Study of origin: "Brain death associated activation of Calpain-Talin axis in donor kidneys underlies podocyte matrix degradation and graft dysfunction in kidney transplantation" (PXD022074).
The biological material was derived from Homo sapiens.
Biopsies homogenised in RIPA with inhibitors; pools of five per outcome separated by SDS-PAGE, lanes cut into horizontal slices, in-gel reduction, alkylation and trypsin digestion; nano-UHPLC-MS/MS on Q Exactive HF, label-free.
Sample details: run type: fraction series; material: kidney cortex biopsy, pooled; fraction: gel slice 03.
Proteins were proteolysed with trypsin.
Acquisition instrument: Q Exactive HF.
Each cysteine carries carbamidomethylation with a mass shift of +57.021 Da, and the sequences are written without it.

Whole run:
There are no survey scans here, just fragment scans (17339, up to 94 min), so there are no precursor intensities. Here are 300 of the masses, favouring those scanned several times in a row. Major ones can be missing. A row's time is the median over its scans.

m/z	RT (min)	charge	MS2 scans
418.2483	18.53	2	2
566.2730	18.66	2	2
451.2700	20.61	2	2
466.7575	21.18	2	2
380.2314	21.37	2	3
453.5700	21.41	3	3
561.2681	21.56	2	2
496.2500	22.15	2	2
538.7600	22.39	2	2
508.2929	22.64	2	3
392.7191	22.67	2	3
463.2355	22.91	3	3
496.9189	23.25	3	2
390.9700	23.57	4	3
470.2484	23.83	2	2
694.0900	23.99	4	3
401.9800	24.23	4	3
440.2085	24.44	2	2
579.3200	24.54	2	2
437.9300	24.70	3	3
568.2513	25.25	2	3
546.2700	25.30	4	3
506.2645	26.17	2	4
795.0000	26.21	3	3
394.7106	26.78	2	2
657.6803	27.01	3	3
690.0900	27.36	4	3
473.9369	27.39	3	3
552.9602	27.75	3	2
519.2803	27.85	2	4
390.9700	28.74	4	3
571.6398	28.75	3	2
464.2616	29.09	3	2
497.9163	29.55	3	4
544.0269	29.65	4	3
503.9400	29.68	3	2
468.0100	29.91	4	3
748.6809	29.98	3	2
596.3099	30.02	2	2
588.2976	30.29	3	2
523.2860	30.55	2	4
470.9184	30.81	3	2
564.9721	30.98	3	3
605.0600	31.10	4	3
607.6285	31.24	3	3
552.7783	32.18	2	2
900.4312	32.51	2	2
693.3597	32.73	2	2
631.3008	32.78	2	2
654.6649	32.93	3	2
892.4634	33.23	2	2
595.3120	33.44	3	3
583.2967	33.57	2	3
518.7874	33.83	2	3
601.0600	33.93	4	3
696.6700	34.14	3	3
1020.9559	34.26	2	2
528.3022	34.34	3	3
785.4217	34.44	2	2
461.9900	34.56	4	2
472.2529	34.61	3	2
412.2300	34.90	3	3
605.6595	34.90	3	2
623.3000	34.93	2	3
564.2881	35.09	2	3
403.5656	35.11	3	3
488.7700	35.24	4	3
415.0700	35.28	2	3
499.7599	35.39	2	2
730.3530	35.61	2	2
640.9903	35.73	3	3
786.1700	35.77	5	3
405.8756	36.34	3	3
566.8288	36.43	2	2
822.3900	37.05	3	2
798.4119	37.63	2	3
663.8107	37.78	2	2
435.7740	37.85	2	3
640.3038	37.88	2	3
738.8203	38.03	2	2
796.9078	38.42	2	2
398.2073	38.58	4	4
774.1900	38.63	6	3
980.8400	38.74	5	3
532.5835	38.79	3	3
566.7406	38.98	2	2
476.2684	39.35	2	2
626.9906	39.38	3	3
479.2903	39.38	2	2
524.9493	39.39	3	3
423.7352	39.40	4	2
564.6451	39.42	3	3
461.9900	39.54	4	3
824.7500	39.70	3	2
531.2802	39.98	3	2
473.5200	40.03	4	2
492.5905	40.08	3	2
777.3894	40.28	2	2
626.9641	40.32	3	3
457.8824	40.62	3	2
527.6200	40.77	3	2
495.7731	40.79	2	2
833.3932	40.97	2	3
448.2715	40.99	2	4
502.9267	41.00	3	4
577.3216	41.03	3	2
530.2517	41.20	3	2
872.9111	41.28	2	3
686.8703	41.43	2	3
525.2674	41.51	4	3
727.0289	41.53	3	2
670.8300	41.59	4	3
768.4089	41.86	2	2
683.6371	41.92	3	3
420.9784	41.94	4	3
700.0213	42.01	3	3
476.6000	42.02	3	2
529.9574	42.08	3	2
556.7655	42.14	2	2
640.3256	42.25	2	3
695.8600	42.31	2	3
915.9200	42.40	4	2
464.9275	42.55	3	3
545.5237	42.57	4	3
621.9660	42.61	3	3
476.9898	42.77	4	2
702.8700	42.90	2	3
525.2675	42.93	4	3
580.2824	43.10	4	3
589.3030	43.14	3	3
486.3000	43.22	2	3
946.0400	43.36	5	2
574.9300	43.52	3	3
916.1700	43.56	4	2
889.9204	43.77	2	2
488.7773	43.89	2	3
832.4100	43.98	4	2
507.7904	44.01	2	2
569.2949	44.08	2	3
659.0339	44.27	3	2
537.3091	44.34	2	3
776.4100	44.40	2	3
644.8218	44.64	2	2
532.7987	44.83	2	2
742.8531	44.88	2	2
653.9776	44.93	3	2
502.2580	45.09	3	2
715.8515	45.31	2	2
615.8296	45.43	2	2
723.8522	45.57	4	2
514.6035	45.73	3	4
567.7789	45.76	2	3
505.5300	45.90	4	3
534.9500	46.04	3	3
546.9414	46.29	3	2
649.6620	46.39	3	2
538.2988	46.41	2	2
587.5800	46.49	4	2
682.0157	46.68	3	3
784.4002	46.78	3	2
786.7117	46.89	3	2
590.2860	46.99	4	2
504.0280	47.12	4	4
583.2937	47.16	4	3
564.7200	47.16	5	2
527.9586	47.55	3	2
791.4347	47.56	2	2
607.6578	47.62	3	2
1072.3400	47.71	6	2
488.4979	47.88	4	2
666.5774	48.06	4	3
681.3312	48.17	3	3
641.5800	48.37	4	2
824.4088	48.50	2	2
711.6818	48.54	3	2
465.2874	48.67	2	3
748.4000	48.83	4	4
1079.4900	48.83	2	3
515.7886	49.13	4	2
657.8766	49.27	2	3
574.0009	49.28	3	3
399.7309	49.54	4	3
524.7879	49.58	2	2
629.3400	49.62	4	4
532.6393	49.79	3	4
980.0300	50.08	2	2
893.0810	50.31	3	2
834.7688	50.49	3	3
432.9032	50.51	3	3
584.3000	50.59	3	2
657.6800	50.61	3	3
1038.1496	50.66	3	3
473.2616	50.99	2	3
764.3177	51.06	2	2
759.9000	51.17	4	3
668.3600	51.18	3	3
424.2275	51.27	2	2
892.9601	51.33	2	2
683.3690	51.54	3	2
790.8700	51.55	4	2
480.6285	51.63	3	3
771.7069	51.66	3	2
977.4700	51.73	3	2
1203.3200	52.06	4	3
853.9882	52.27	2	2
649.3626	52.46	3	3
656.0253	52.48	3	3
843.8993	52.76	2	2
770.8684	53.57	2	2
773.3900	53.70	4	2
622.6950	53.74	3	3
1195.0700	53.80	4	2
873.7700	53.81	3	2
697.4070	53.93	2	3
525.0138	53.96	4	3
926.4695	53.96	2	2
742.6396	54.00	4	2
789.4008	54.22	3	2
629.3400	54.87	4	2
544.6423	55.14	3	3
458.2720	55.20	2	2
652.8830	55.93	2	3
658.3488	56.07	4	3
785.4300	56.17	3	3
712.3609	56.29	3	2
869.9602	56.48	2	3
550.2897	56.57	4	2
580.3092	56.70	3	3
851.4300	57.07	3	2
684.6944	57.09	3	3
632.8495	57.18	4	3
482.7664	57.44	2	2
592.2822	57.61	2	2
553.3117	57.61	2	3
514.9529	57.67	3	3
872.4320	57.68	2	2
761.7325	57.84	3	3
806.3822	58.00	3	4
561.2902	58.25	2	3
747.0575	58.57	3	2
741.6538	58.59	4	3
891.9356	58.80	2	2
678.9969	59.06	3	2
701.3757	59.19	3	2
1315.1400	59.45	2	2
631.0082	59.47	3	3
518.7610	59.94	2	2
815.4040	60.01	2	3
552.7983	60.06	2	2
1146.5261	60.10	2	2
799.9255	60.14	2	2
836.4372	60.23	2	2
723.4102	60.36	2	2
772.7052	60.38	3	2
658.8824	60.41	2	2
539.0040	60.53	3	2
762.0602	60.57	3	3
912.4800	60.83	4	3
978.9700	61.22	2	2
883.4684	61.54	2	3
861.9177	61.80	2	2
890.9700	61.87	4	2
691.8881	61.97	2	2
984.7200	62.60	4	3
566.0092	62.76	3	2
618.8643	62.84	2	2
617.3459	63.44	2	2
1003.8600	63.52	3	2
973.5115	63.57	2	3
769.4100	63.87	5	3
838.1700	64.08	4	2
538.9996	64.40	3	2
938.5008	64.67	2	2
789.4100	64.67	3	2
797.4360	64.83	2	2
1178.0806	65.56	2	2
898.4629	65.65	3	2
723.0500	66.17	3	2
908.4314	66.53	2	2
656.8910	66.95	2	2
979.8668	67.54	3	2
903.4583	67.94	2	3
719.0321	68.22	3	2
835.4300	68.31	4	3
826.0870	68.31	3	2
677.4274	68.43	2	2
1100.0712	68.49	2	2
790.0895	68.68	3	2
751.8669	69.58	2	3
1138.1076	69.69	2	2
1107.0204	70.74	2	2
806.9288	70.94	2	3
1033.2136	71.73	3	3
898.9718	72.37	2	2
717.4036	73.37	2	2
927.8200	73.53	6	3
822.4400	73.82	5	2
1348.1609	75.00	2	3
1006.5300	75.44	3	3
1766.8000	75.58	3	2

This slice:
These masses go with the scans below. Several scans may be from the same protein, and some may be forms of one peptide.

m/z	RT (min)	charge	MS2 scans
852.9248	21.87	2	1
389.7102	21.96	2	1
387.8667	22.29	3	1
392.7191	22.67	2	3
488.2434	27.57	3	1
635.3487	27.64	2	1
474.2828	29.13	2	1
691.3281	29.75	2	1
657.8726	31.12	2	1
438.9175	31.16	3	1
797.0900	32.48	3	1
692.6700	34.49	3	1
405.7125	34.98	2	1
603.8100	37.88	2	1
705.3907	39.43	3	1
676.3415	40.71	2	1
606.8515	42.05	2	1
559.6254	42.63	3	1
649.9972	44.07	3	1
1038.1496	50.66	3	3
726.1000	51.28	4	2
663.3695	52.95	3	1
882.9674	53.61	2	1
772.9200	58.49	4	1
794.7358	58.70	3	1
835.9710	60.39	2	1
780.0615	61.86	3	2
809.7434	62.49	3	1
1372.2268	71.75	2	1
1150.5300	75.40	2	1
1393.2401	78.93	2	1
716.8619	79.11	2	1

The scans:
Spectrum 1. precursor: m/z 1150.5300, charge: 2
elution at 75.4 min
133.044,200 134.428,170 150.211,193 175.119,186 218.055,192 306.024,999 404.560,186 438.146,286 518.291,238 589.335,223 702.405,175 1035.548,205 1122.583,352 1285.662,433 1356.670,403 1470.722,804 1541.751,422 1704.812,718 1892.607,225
Sequences that fit: {"GTCNYYANAYSFWLATIER": 0.99}
Peak assignments:
ion	m/z
y1	175.119
y4	518.291
y5	589.335
y6	702.405
y8	1035.548
y9	1122.583
y10	1285.662
y11	1356.670
y12	1470.722
y13	1541.751
y14	1704.812

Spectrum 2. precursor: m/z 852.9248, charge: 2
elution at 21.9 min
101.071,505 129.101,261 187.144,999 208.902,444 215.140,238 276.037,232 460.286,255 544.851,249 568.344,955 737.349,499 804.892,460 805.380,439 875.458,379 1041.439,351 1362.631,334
Sequences that fit: {"TLQTEQEANTEGQKK": 0.90}
Peak assignments:
ion	m/z
y4	460.286
y8	875.458
y12	1362.631
b2	215.140
y1-H2O	129.101
y13-NH3 2+	737.349
a2	187.144
imm Q	101.071

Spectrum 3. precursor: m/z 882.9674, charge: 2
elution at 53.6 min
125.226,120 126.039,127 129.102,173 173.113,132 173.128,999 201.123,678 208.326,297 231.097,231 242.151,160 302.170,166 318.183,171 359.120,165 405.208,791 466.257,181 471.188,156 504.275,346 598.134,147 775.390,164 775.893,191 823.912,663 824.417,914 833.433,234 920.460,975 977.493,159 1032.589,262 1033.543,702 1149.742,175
Sequences that fit: {"TVTETSLLSESLVSNGK": 0.99}
Peak assignments:
ion	m/z
y4	405.208
y5	504.275
y8	833.433
y9	920.460
y10	1033.543
b2	201.123
b3	302.170
y1-H2O	129.102
a2	173.128
internal TE	231.097

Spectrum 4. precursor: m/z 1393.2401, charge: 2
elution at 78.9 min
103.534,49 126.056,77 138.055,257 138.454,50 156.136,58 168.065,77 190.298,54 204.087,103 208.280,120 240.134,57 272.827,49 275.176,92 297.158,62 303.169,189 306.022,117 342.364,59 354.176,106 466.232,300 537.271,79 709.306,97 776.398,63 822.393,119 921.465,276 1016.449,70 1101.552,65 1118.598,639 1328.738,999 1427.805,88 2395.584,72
Sequences that fit: {"(ac)-LFYAPAAGGPEELVPIPGNTNYAILR": 0.40}
Peak assignments:
ion	m/z
y10	1118.598
y12	1328.738
y13	1427.805
b2	303.169
b3	466.232
b4	537.271
b7	776.398
y10-NH3	1101.552
a2	275.176
internal APA	240.134
internal PAAG	297.158
internal PAAGG	354.176

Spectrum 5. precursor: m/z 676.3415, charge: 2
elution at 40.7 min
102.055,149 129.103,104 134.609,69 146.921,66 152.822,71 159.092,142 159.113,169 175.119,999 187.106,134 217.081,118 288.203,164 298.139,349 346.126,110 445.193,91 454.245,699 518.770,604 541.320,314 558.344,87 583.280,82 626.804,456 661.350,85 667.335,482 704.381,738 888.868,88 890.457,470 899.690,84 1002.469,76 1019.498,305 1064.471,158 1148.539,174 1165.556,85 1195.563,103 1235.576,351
Sequences that fit: {"VSEEWYNRLR": 0.99}
Peak assignments:
ion	m/z
y1	175.119
y2	288.203
y4	558.344
y6 2+	454.245
y7 2+	518.770
y8	1165.556
y8 2+	583.280
y9 2+	626.804
b2	187.106
b4	445.193
b8	1064.471
y4-NH3	541.320
y5-NH3	704.381
y6-NH3	890.457
y7-NH3	1019.498
y8-NH3	1148.539
y9-NH3	1235.576
b3-H2O	298.139
a2	159.113
parent-H2O 2+	667.335
internal SE	217.081
imm E	102.055
imm W	159.092

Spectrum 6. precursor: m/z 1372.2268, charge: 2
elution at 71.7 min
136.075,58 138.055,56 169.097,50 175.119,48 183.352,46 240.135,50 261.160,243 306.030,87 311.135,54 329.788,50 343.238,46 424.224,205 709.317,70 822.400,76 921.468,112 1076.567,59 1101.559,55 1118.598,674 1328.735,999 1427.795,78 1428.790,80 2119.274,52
Sequences that fit: {"LFYAPAAGGPEELVPIPGNTNYAILR": 0.90}
Peak assignments:
ion	m/z
y1	175.119
y10	1118.598
y12	1328.735
y13	1427.795
y21 2+	1076.567
b2	261.160
b3	424.224
y10-NH3	1101.559
internal AP	169.097
internal APA	240.135
imm Y	136.075
y13 13C	1428.790

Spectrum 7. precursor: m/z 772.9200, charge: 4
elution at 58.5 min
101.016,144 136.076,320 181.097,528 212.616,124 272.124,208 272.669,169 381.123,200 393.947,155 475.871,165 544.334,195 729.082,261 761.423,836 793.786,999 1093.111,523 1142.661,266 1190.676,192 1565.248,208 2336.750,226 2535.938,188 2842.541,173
Sequences that fit: unassigned

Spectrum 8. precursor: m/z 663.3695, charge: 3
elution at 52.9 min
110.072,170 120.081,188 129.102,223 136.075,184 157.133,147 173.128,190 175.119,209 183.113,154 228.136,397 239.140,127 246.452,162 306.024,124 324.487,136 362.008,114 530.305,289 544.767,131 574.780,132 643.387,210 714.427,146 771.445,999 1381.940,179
Sequences that fit: {"LNTYNDKALALGALQNIR": 0.90}
Peak assignments:
ion	m/z
y1	175.119
y4	530.305
y5	643.387
y6	714.427
y7	771.445
b2	228.136
imm Y	136.075

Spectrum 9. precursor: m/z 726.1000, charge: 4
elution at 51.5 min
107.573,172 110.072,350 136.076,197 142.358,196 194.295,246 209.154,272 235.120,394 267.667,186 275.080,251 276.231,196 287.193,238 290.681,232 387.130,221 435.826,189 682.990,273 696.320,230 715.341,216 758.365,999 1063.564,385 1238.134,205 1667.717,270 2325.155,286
Sequences that fit: none found

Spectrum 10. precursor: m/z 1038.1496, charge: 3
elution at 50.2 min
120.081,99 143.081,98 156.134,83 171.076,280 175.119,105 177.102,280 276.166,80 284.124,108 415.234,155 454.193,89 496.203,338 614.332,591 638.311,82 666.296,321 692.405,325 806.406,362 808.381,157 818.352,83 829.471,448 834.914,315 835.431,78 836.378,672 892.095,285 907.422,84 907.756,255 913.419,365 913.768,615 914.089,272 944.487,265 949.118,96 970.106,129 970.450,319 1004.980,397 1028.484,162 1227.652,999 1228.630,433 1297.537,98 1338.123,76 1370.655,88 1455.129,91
Sequences that fit: {"GFP(ox)GP(ox)P(ox)GPDGLP(ox)GSM(ox)GP(ox)P(ox)GTPSVDHGFLVTR": 0.15, "GFP(ox)GPP(ox)GP(ox)DGLP(ox)GSM(ox)GP(ox)P(ox)GTPSVDHGFLVTR": 0.15, "GFP(ox)GP(ox)P(ox)GP(ox)DGLP(ox)GSMGP(ox)P(ox)GTPSVDHGFLVTR": 0.05}
Positional isomers that this scan does not fully resolve.
Peak assignments, taking the likeliest candidate:
ion	m/z
y1	175.119
y2	276.166
y6	692.405
y7	829.471
y7 2+	415.234
y8	944.487
y11	1227.652
y11 2+	614.332
y15 2+	806.406
y16 2+	834.914
y20-NH3 2+	1028.484
a2	177.102
internal P(ox)G-CO	143.081
internal P(ox)G	171.076
internal P(ox)GP(ox)	284.124
internal P(ox)GP(ox)P(ox)G	454.193
internal P(ox)P(ox)GPD	496.203
imm F	120.081

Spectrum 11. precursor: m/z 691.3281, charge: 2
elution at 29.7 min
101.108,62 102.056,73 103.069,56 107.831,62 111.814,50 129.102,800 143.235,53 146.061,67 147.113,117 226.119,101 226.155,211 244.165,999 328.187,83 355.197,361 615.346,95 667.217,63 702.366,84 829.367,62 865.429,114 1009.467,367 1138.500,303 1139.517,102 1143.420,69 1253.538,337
Sequences that fit: {"KDEGSYSLEEPK": 0.99}
Peak assignments:
ion	m/z
y1	147.113
y2	244.165
y5	615.346
y6	702.366
y7	865.429
y11	1253.538
b9	1009.467
b10	1138.500
y1-H2O	129.102
y2-H2O	226.155
y3-H2O	355.197
b2-H2O	226.119
a1	101.108
imm E	102.056

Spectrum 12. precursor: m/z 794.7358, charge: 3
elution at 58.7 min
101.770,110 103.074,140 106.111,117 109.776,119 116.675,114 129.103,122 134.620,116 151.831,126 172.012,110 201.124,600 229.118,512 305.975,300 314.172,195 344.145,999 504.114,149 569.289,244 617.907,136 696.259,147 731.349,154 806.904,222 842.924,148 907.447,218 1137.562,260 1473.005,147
Sequences that fit: {"VEDIIEAINTFPYRGGSTNTGK": 0.60}
Peak assignments:
ion	m/z
y11	1137.562
y11 2+	569.289
y15 2+	806.904
b2	229.118
b3	344.145
y1-H2O	129.103
a2	201.124
internal IEA	314.172

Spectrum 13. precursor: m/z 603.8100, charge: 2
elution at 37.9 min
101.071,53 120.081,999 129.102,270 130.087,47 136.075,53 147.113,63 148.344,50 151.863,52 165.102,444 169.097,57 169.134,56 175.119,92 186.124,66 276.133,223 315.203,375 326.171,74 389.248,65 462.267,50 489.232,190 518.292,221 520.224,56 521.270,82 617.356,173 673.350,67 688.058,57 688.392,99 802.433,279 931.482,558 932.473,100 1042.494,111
Sequences that fit: {"FQENAVEITR": 0.99}
Peak assignments:
ion	m/z
y1	175.119
y3	389.248
y4	518.292
y5	617.356
y6	688.392
y7	802.433
y8	931.482
b2	276.133
y9-NH3	1042.494
y9-H2O 2+	521.270
imm Q	101.071
imm F	120.081

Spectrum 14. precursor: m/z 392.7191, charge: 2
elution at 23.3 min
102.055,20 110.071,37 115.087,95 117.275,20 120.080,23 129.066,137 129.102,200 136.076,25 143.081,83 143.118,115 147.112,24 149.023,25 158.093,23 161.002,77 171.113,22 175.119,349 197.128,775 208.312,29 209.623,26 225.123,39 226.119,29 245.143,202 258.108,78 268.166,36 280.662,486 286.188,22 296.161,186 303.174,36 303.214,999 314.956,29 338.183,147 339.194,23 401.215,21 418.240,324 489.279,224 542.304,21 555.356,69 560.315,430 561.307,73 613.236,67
Sequences that fit: {"(pyro)-QIAADRK": 0.75}
Peak assignments:
ion	m/z
y1	147.112
y2	303.214
y3	418.240
y4	489.279
y4 2+	245.143
y5	560.315
y5 2+	280.662
b2	225.123
b3	296.161
y1-H2O	129.102
y2-NH3	286.188
y3-NH3	401.215
y5-H2O	542.304
a2	197.128
a3	268.166
internal AA-CO	115.087
internal AA	143.081
internal AAD	258.108

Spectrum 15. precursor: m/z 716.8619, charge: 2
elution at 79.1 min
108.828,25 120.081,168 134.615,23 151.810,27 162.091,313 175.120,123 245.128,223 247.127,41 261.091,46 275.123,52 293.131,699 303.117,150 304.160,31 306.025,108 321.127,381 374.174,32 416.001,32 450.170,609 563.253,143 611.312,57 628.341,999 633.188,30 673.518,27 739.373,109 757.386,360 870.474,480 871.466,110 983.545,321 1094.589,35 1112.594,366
Sequences that fit: {"(+26)-FM(ox)ELLEPLNER": 0.90}
Peak assignments:
ion	m/z
y1	175.120
y2	304.160
y5	628.341
y6	757.386
y7	870.474
y8	983.545
y9	1112.594
b2	321.127
b3	450.170
b4	563.253
y5-NH3	611.312
y6-H2O	739.373
y9-H2O	1094.589
b2-H2O	303.117
a2	293.131
imm F	120.081

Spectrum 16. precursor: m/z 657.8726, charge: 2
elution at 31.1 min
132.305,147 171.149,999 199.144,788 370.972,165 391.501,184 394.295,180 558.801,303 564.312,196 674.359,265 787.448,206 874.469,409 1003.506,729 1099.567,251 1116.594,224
Sequences that fit: {"VVIESLQDRQK": 0.99}
Peak assignments:
ion	m/z
y5	674.359
y6	787.448
y7	874.469
y8	1003.506
y9	1116.594
y9 2+	558.801
b2	199.144
y9-NH3	1099.567
a2	171.149

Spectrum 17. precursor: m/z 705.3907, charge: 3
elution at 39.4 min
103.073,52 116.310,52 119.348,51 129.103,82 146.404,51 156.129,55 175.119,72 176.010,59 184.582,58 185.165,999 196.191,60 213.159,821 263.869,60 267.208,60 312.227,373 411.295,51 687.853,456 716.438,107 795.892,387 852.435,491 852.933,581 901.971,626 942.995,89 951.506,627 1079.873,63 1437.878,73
Sequences that fit: {"VIVVITDGRSQDDVNKISR": 0.90}
Peak assignments:
ion	m/z
y1	175.119
y6	716.438
y12 2+	687.853
y14 2+	795.892
y15 2+	852.435
y16 2+	901.971
y17 2+	951.506
b2	213.159
b3	312.227
b4	411.295
y17-NH3 2+	942.995
a2	185.165
y15 2+ 13C	852.933

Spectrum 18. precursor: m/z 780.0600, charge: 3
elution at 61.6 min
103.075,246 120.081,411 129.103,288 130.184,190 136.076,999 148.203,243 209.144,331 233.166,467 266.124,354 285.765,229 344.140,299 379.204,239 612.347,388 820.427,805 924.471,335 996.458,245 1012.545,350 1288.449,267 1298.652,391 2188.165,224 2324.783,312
Sequences that fit: {"HQILEQAVEDYAETVHQLSK": 0.90}
Peak assignments:
ion	m/z
y5	612.347
y9	1012.545
b2	266.124
b3	379.204
b7	820.427
b17 2+	996.458
y1-H2O	129.103
y8-NH3	924.471
imm Y	136.076

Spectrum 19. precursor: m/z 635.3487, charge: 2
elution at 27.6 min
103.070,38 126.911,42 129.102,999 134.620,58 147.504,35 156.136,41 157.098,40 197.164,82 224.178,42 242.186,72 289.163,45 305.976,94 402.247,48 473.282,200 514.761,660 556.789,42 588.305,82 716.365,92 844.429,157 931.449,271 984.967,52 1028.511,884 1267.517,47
Sequences that fit: {"KIPSQQDALGGR": 0.99}
Peak assignments:
ion	m/z
y3	289.163
y4	402.247
y5	473.282
y6	588.305
y7	716.365
y8	844.429
y9	931.449
y10	1028.511
y10 2+	514.761
b2	242.186
b2-H2O	224.178

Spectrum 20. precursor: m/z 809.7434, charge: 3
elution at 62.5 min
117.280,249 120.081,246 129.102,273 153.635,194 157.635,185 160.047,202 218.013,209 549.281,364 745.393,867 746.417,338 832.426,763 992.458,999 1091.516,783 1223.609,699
Sequences that fit: {"KSAAFQIQSFDIVCSPVWTSR": 0.90}
Peak assignments:
ion	m/z
y4	549.281
y6	745.393
y7	832.426
y8	992.458
y9	1091.516
b7	746.417
b11	1223.609
imm F	120.081

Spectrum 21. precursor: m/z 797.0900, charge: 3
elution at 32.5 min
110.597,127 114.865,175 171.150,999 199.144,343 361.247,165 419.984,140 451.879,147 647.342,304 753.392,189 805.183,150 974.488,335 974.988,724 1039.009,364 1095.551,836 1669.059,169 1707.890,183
Sequences that fit: {"VVIESLQDRQKQESTVGGGTTR picked at isotope +1": 0.60}
Peak assignments:
ion	m/z
y7	647.342
y18 2+	974.488
y19 2+	1039.009
y20 2+	1095.551
b2	199.144
a2	171.150
y18 2+ 13C	974.988

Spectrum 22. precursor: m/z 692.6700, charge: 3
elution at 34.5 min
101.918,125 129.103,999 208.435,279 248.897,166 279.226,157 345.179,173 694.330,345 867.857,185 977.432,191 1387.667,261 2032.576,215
Sequences that fit: {"SKEGSSIPELAHSDAYQTR": 0.60}
Peak assignments:
ion	m/z
y8	977.432
y12	1387.667
y12 2+	694.330
b3	345.179

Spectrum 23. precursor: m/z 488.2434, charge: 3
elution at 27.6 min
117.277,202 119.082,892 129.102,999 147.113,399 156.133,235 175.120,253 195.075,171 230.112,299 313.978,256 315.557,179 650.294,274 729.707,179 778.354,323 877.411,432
Sequences that fit: {"TQPMKVQVECSR": 0.90}
Peak assignments:
ion	m/z
y1	175.120
y5	650.294
y6	778.354
y7	877.411
b2	230.112

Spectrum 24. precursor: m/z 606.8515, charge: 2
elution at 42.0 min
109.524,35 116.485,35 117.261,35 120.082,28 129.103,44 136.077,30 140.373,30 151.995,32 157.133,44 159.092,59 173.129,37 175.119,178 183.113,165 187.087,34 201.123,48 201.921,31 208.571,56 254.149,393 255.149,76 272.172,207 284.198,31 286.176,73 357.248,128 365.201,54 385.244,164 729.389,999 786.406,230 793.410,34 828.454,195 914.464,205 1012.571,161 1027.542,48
Sequences that fit: {"VTALVPSEAAVR": 0.90}
Peak assignments:
ion	m/z
y1	175.119
y7	729.389
y7 2+	365.201
y8	828.454
y10	1012.571
b2	201.123
b4	385.244
b2-H2O	183.113
b3-H2O	254.149
a2	173.129
a4	357.248
internal ALV	284.198
internal TAL	286.176

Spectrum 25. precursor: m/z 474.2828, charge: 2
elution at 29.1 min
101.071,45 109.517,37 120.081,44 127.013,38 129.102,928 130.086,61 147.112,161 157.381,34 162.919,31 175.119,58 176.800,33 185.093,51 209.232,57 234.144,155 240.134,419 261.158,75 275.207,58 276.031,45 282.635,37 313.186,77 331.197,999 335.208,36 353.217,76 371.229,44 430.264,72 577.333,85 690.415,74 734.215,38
Sequences that fit: {"EKIFVPSK": 0.99}
Peak assignments:
ion	m/z
y1	147.112
y2	234.144
y3	331.197
y4	430.264
y5	577.333
y6	690.415
b3	371.229
y1-H2O	129.102
y1-NH3	130.086
y3-H2O	313.186
b2-H2O	240.134
b3-H2O	353.217
internal PS	185.093
internal IF	261.158
imm F	120.081

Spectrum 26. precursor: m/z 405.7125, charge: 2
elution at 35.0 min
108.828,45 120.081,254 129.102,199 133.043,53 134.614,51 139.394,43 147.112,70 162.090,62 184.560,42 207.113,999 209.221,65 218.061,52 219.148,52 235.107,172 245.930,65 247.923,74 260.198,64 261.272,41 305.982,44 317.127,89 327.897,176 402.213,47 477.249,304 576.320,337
Sequences that fit: {"SFVGCIK": 0.90}
Peak assignments:
ion	m/z
y1	147.112
y2	260.198
y4	477.249
y5	576.320
b2	235.107
y1-H2O	129.102
y3-H2O	402.213
a2	207.113
internal GC	218.061
internal VGC	317.127
imm F	120.081
imm C(cam)	133.043

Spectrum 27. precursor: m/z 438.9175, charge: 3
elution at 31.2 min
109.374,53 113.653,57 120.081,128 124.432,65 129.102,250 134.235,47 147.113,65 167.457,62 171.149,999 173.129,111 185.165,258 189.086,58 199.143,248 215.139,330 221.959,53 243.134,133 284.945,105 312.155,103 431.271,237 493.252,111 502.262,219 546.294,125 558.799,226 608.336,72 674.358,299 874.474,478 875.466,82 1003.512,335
Same neutral mass as scan 16, at another charge and at about the same time. Shared peaks include that scan's b2, y5, y7, y8 and y9 2+.
Sequences that fit: {"VVIESLQDRQK": 0.99}
Peak assignments:
ion	m/z
y1	147.113
y3	431.271
y4	546.294
y5	674.358
y7	874.474
y8	1003.512
y8 2+	502.262
y9 2+	558.799
y10 2+	608.336
b2	199.143
y1-H2O	129.102
y8-H2O 2+	493.252
a2	171.149
internal IE-CO	215.139
internal IE	243.134

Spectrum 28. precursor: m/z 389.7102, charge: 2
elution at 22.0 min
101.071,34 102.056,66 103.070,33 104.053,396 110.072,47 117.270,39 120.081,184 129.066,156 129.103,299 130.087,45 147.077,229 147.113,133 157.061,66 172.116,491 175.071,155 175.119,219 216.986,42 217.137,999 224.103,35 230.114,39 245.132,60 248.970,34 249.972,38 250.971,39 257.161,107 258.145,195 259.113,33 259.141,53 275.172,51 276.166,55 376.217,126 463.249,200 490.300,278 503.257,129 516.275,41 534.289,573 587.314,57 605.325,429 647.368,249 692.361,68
Sequences that fit: {"MLASTQK": 0.99}
Peak assignments:
ion	m/z
y1	147.113
y2	275.172
y3	376.217
y4	463.249
y5	534.289
y6	647.368
b2	245.132
y1-H2O	129.103
y1-NH3	130.087
y2-H2O	257.161
y2-NH3	258.145
y5-H2O	516.275
a2	217.137
internal TQ	230.114
imm Q	101.071
imm M	104.053

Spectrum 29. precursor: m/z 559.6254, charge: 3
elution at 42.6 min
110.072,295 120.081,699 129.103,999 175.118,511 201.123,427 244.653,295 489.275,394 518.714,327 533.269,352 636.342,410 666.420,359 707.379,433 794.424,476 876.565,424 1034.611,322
Sequences that fit: {"QLDKDSPVSAFTVNR": 0.90}
Peak assignments:
ion	m/z
y1	175.118
y4	489.275
y5	636.342
y6	707.379
internal TV	201.123
imm F	120.081

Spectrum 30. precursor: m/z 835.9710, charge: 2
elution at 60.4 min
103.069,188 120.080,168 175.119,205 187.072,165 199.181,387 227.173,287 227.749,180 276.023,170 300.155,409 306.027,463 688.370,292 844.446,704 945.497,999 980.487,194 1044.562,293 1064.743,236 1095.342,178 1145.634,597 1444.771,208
Sequences that fit: {"ILIEGTVKNEKSDPK": 0.90}
Peak assignments:
ion	m/z
y8	945.497
y9	1044.562
y10	1145.634
y13	1444.771
b2	227.173
a2	199.181
internal EG	187.072
internal IEG	300.155

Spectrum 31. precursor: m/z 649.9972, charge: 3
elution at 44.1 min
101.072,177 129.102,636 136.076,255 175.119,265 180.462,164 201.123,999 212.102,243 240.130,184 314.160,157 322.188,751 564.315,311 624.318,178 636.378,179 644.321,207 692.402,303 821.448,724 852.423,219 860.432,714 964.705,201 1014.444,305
Sequences that fit: {"DIQERNEEIEKLEFR": 0.99}
Peak assignments:
ion	m/z
y1	175.119
y2	322.188
y4	564.315
y5	692.402
y6	821.448
y13 2+	860.432
b8	1014.444
b5-H2O	624.318
a2	201.123
parent-NH3 3+	644.321
imm Q	101.072

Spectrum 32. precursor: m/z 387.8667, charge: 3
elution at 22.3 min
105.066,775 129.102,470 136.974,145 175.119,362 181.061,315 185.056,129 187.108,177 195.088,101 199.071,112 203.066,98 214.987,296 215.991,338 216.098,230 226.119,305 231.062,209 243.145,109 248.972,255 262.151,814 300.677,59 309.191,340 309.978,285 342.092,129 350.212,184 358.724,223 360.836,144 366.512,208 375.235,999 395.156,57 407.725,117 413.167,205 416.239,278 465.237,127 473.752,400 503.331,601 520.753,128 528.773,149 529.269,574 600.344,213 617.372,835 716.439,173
Sequences that fit: {"SQDDVNKISR": 0.99}
Peak assignments:
ion	m/z
y1	175.119
y2	262.151
y3	375.235
y4	503.331
y5	617.372
y5 2+	309.191
y6	716.439
y6 2+	358.724
y7 2+	416.239
y8 2+	473.752
b2	216.098
y5-NH3	600.344
y5-NH3 2+	300.677
y6-NH3 2+	350.212
y7-NH3 2+	407.725
y8-NH3 2+	465.237
y9-H2O 2+	528.773
y9-NH3 2+	529.269
b2-NH3	199.071
internal DD-CO	203.066
internal DD	231.062
internal NK	243.145

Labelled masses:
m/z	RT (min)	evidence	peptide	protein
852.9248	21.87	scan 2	TLQTEQEANTEGQKK	AKAP9
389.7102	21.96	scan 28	MLASTQK	LAMA1
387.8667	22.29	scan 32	SQDDVNKISR	COL14A1
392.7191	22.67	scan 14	(pyro)-QIAADRK (uncertain)	-
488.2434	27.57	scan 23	TQPMKVQVECSR	COL12A1
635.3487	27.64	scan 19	KIPSQQDALGGR	LAMA1
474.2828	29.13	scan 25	EKIFVPSK	COL12A1
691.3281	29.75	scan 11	KDEGSYSLEEPK	SDC1
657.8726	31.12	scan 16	VVIESLQDRQK	COL14A1
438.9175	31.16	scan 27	VVIESLQDRQK	COL14A1
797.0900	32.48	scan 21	VVIESLQDRQKQESTVGGGTTR picked at isotope +1 (uncertain)	COL14A1, if the peptide is right
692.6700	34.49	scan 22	SKEGSSIPELAHSDAYQTR (uncertain)	AKAP9, if the peptide is right
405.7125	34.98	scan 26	SFVGCIK	LAMA1 (or a close relative)
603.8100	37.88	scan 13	FQENAVEITR	LAMA1
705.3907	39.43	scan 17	VIVVITDGRSQDDVNKISR	COL14A1
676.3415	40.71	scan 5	VSEEWYNRLR	COL14A1
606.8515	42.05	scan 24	VTALVPSEAAVR	STAB1
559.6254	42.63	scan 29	QLDKDSPVSAFTVNR	LAMA1
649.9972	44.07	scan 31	DIQERNEEIEKLEFR	AKAP9
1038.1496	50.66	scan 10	GFP(ox)GP(ox)P(ox)GPDGLP(ox)GSM(ox)GP(ox)P(ox)GTPSVDHGFLVTR (only a guess)	COL4A1, if the peptide is right
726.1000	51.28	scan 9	unknown	-
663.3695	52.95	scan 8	LNTYNDKALALGALQNIR	COL12A1
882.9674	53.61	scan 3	TVTETSLLSESLVSNGK	LAMA1
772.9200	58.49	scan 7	unknown	-
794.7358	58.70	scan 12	VEDIIEAINTFPYRGGSTNTGK (uncertain)	COL12A1, if the peptide is right
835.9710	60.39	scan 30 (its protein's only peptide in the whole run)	ILIEGTVKNEKSDPK	SCN4B (rests on one peptide)
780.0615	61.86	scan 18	HQILEQAVEDYAETVHQLSK	SPTBN1
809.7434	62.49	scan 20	KSAAFQIQSFDIVCSPVWTSR	COL12A1
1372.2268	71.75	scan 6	LFYAPAAGGPEELVPIPGNTNYAILR	COL12A1
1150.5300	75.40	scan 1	GTCNYYANAYSFWLATIER	COL4A1
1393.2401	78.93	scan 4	(ac)-LFYAPAAGGPEELVPIPGNTNYAILR (only a guess)	COL12A1, if the peptide is right
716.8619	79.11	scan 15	(+26)-FM(ox)ELLEPLNER	SPTBN1

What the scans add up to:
- Scans 2 and 31: 2 peptides of A-kinase anchor protein 9 (AKAP9, Q99996). These scans cover residues 2138-2152 and 3390-3404 of its 3907 residues. Scan 22 may belong here too.
- Scans 3, 13, 19, 26, 28 and 29: 6 peptides of Laminin subunit alpha-1 (LAMA1, P25391). These scans cover residues 538-549, 1636-1642, 1926-1942, 1979-1988, 2453-2459 and 2870-2884 of its 3075 residues. 1 of the peptides could also come from a close relative.
- Scans 5, 16, 17, 27 and 32: 4 peptides of Collagen alpha-1(XIV) chain (COL14A1, Q05707). These scans cover residues 837-846, 950-960 and 1137-1155 of its 1796 residues. Scan 21 may belong here too.
- Scans 6, 8, 20, 23 and 25: 5 peptides of Collagen alpha-1(XII) chain (COL12A1, Q99715). These scans cover residues 422-433, 528-535, 1876-1901, 2378-2395 and 2697-2717 of its 3063 residues. Scans 4 and 12 may belong here too.
- Scans 15 and 18: 2 peptides of Spectrin beta chain, non-erythrocytic 1 (SPTBN1, Q01082). These scans cover residues 1467-1477 and 1634-1653 of its 2364 residues.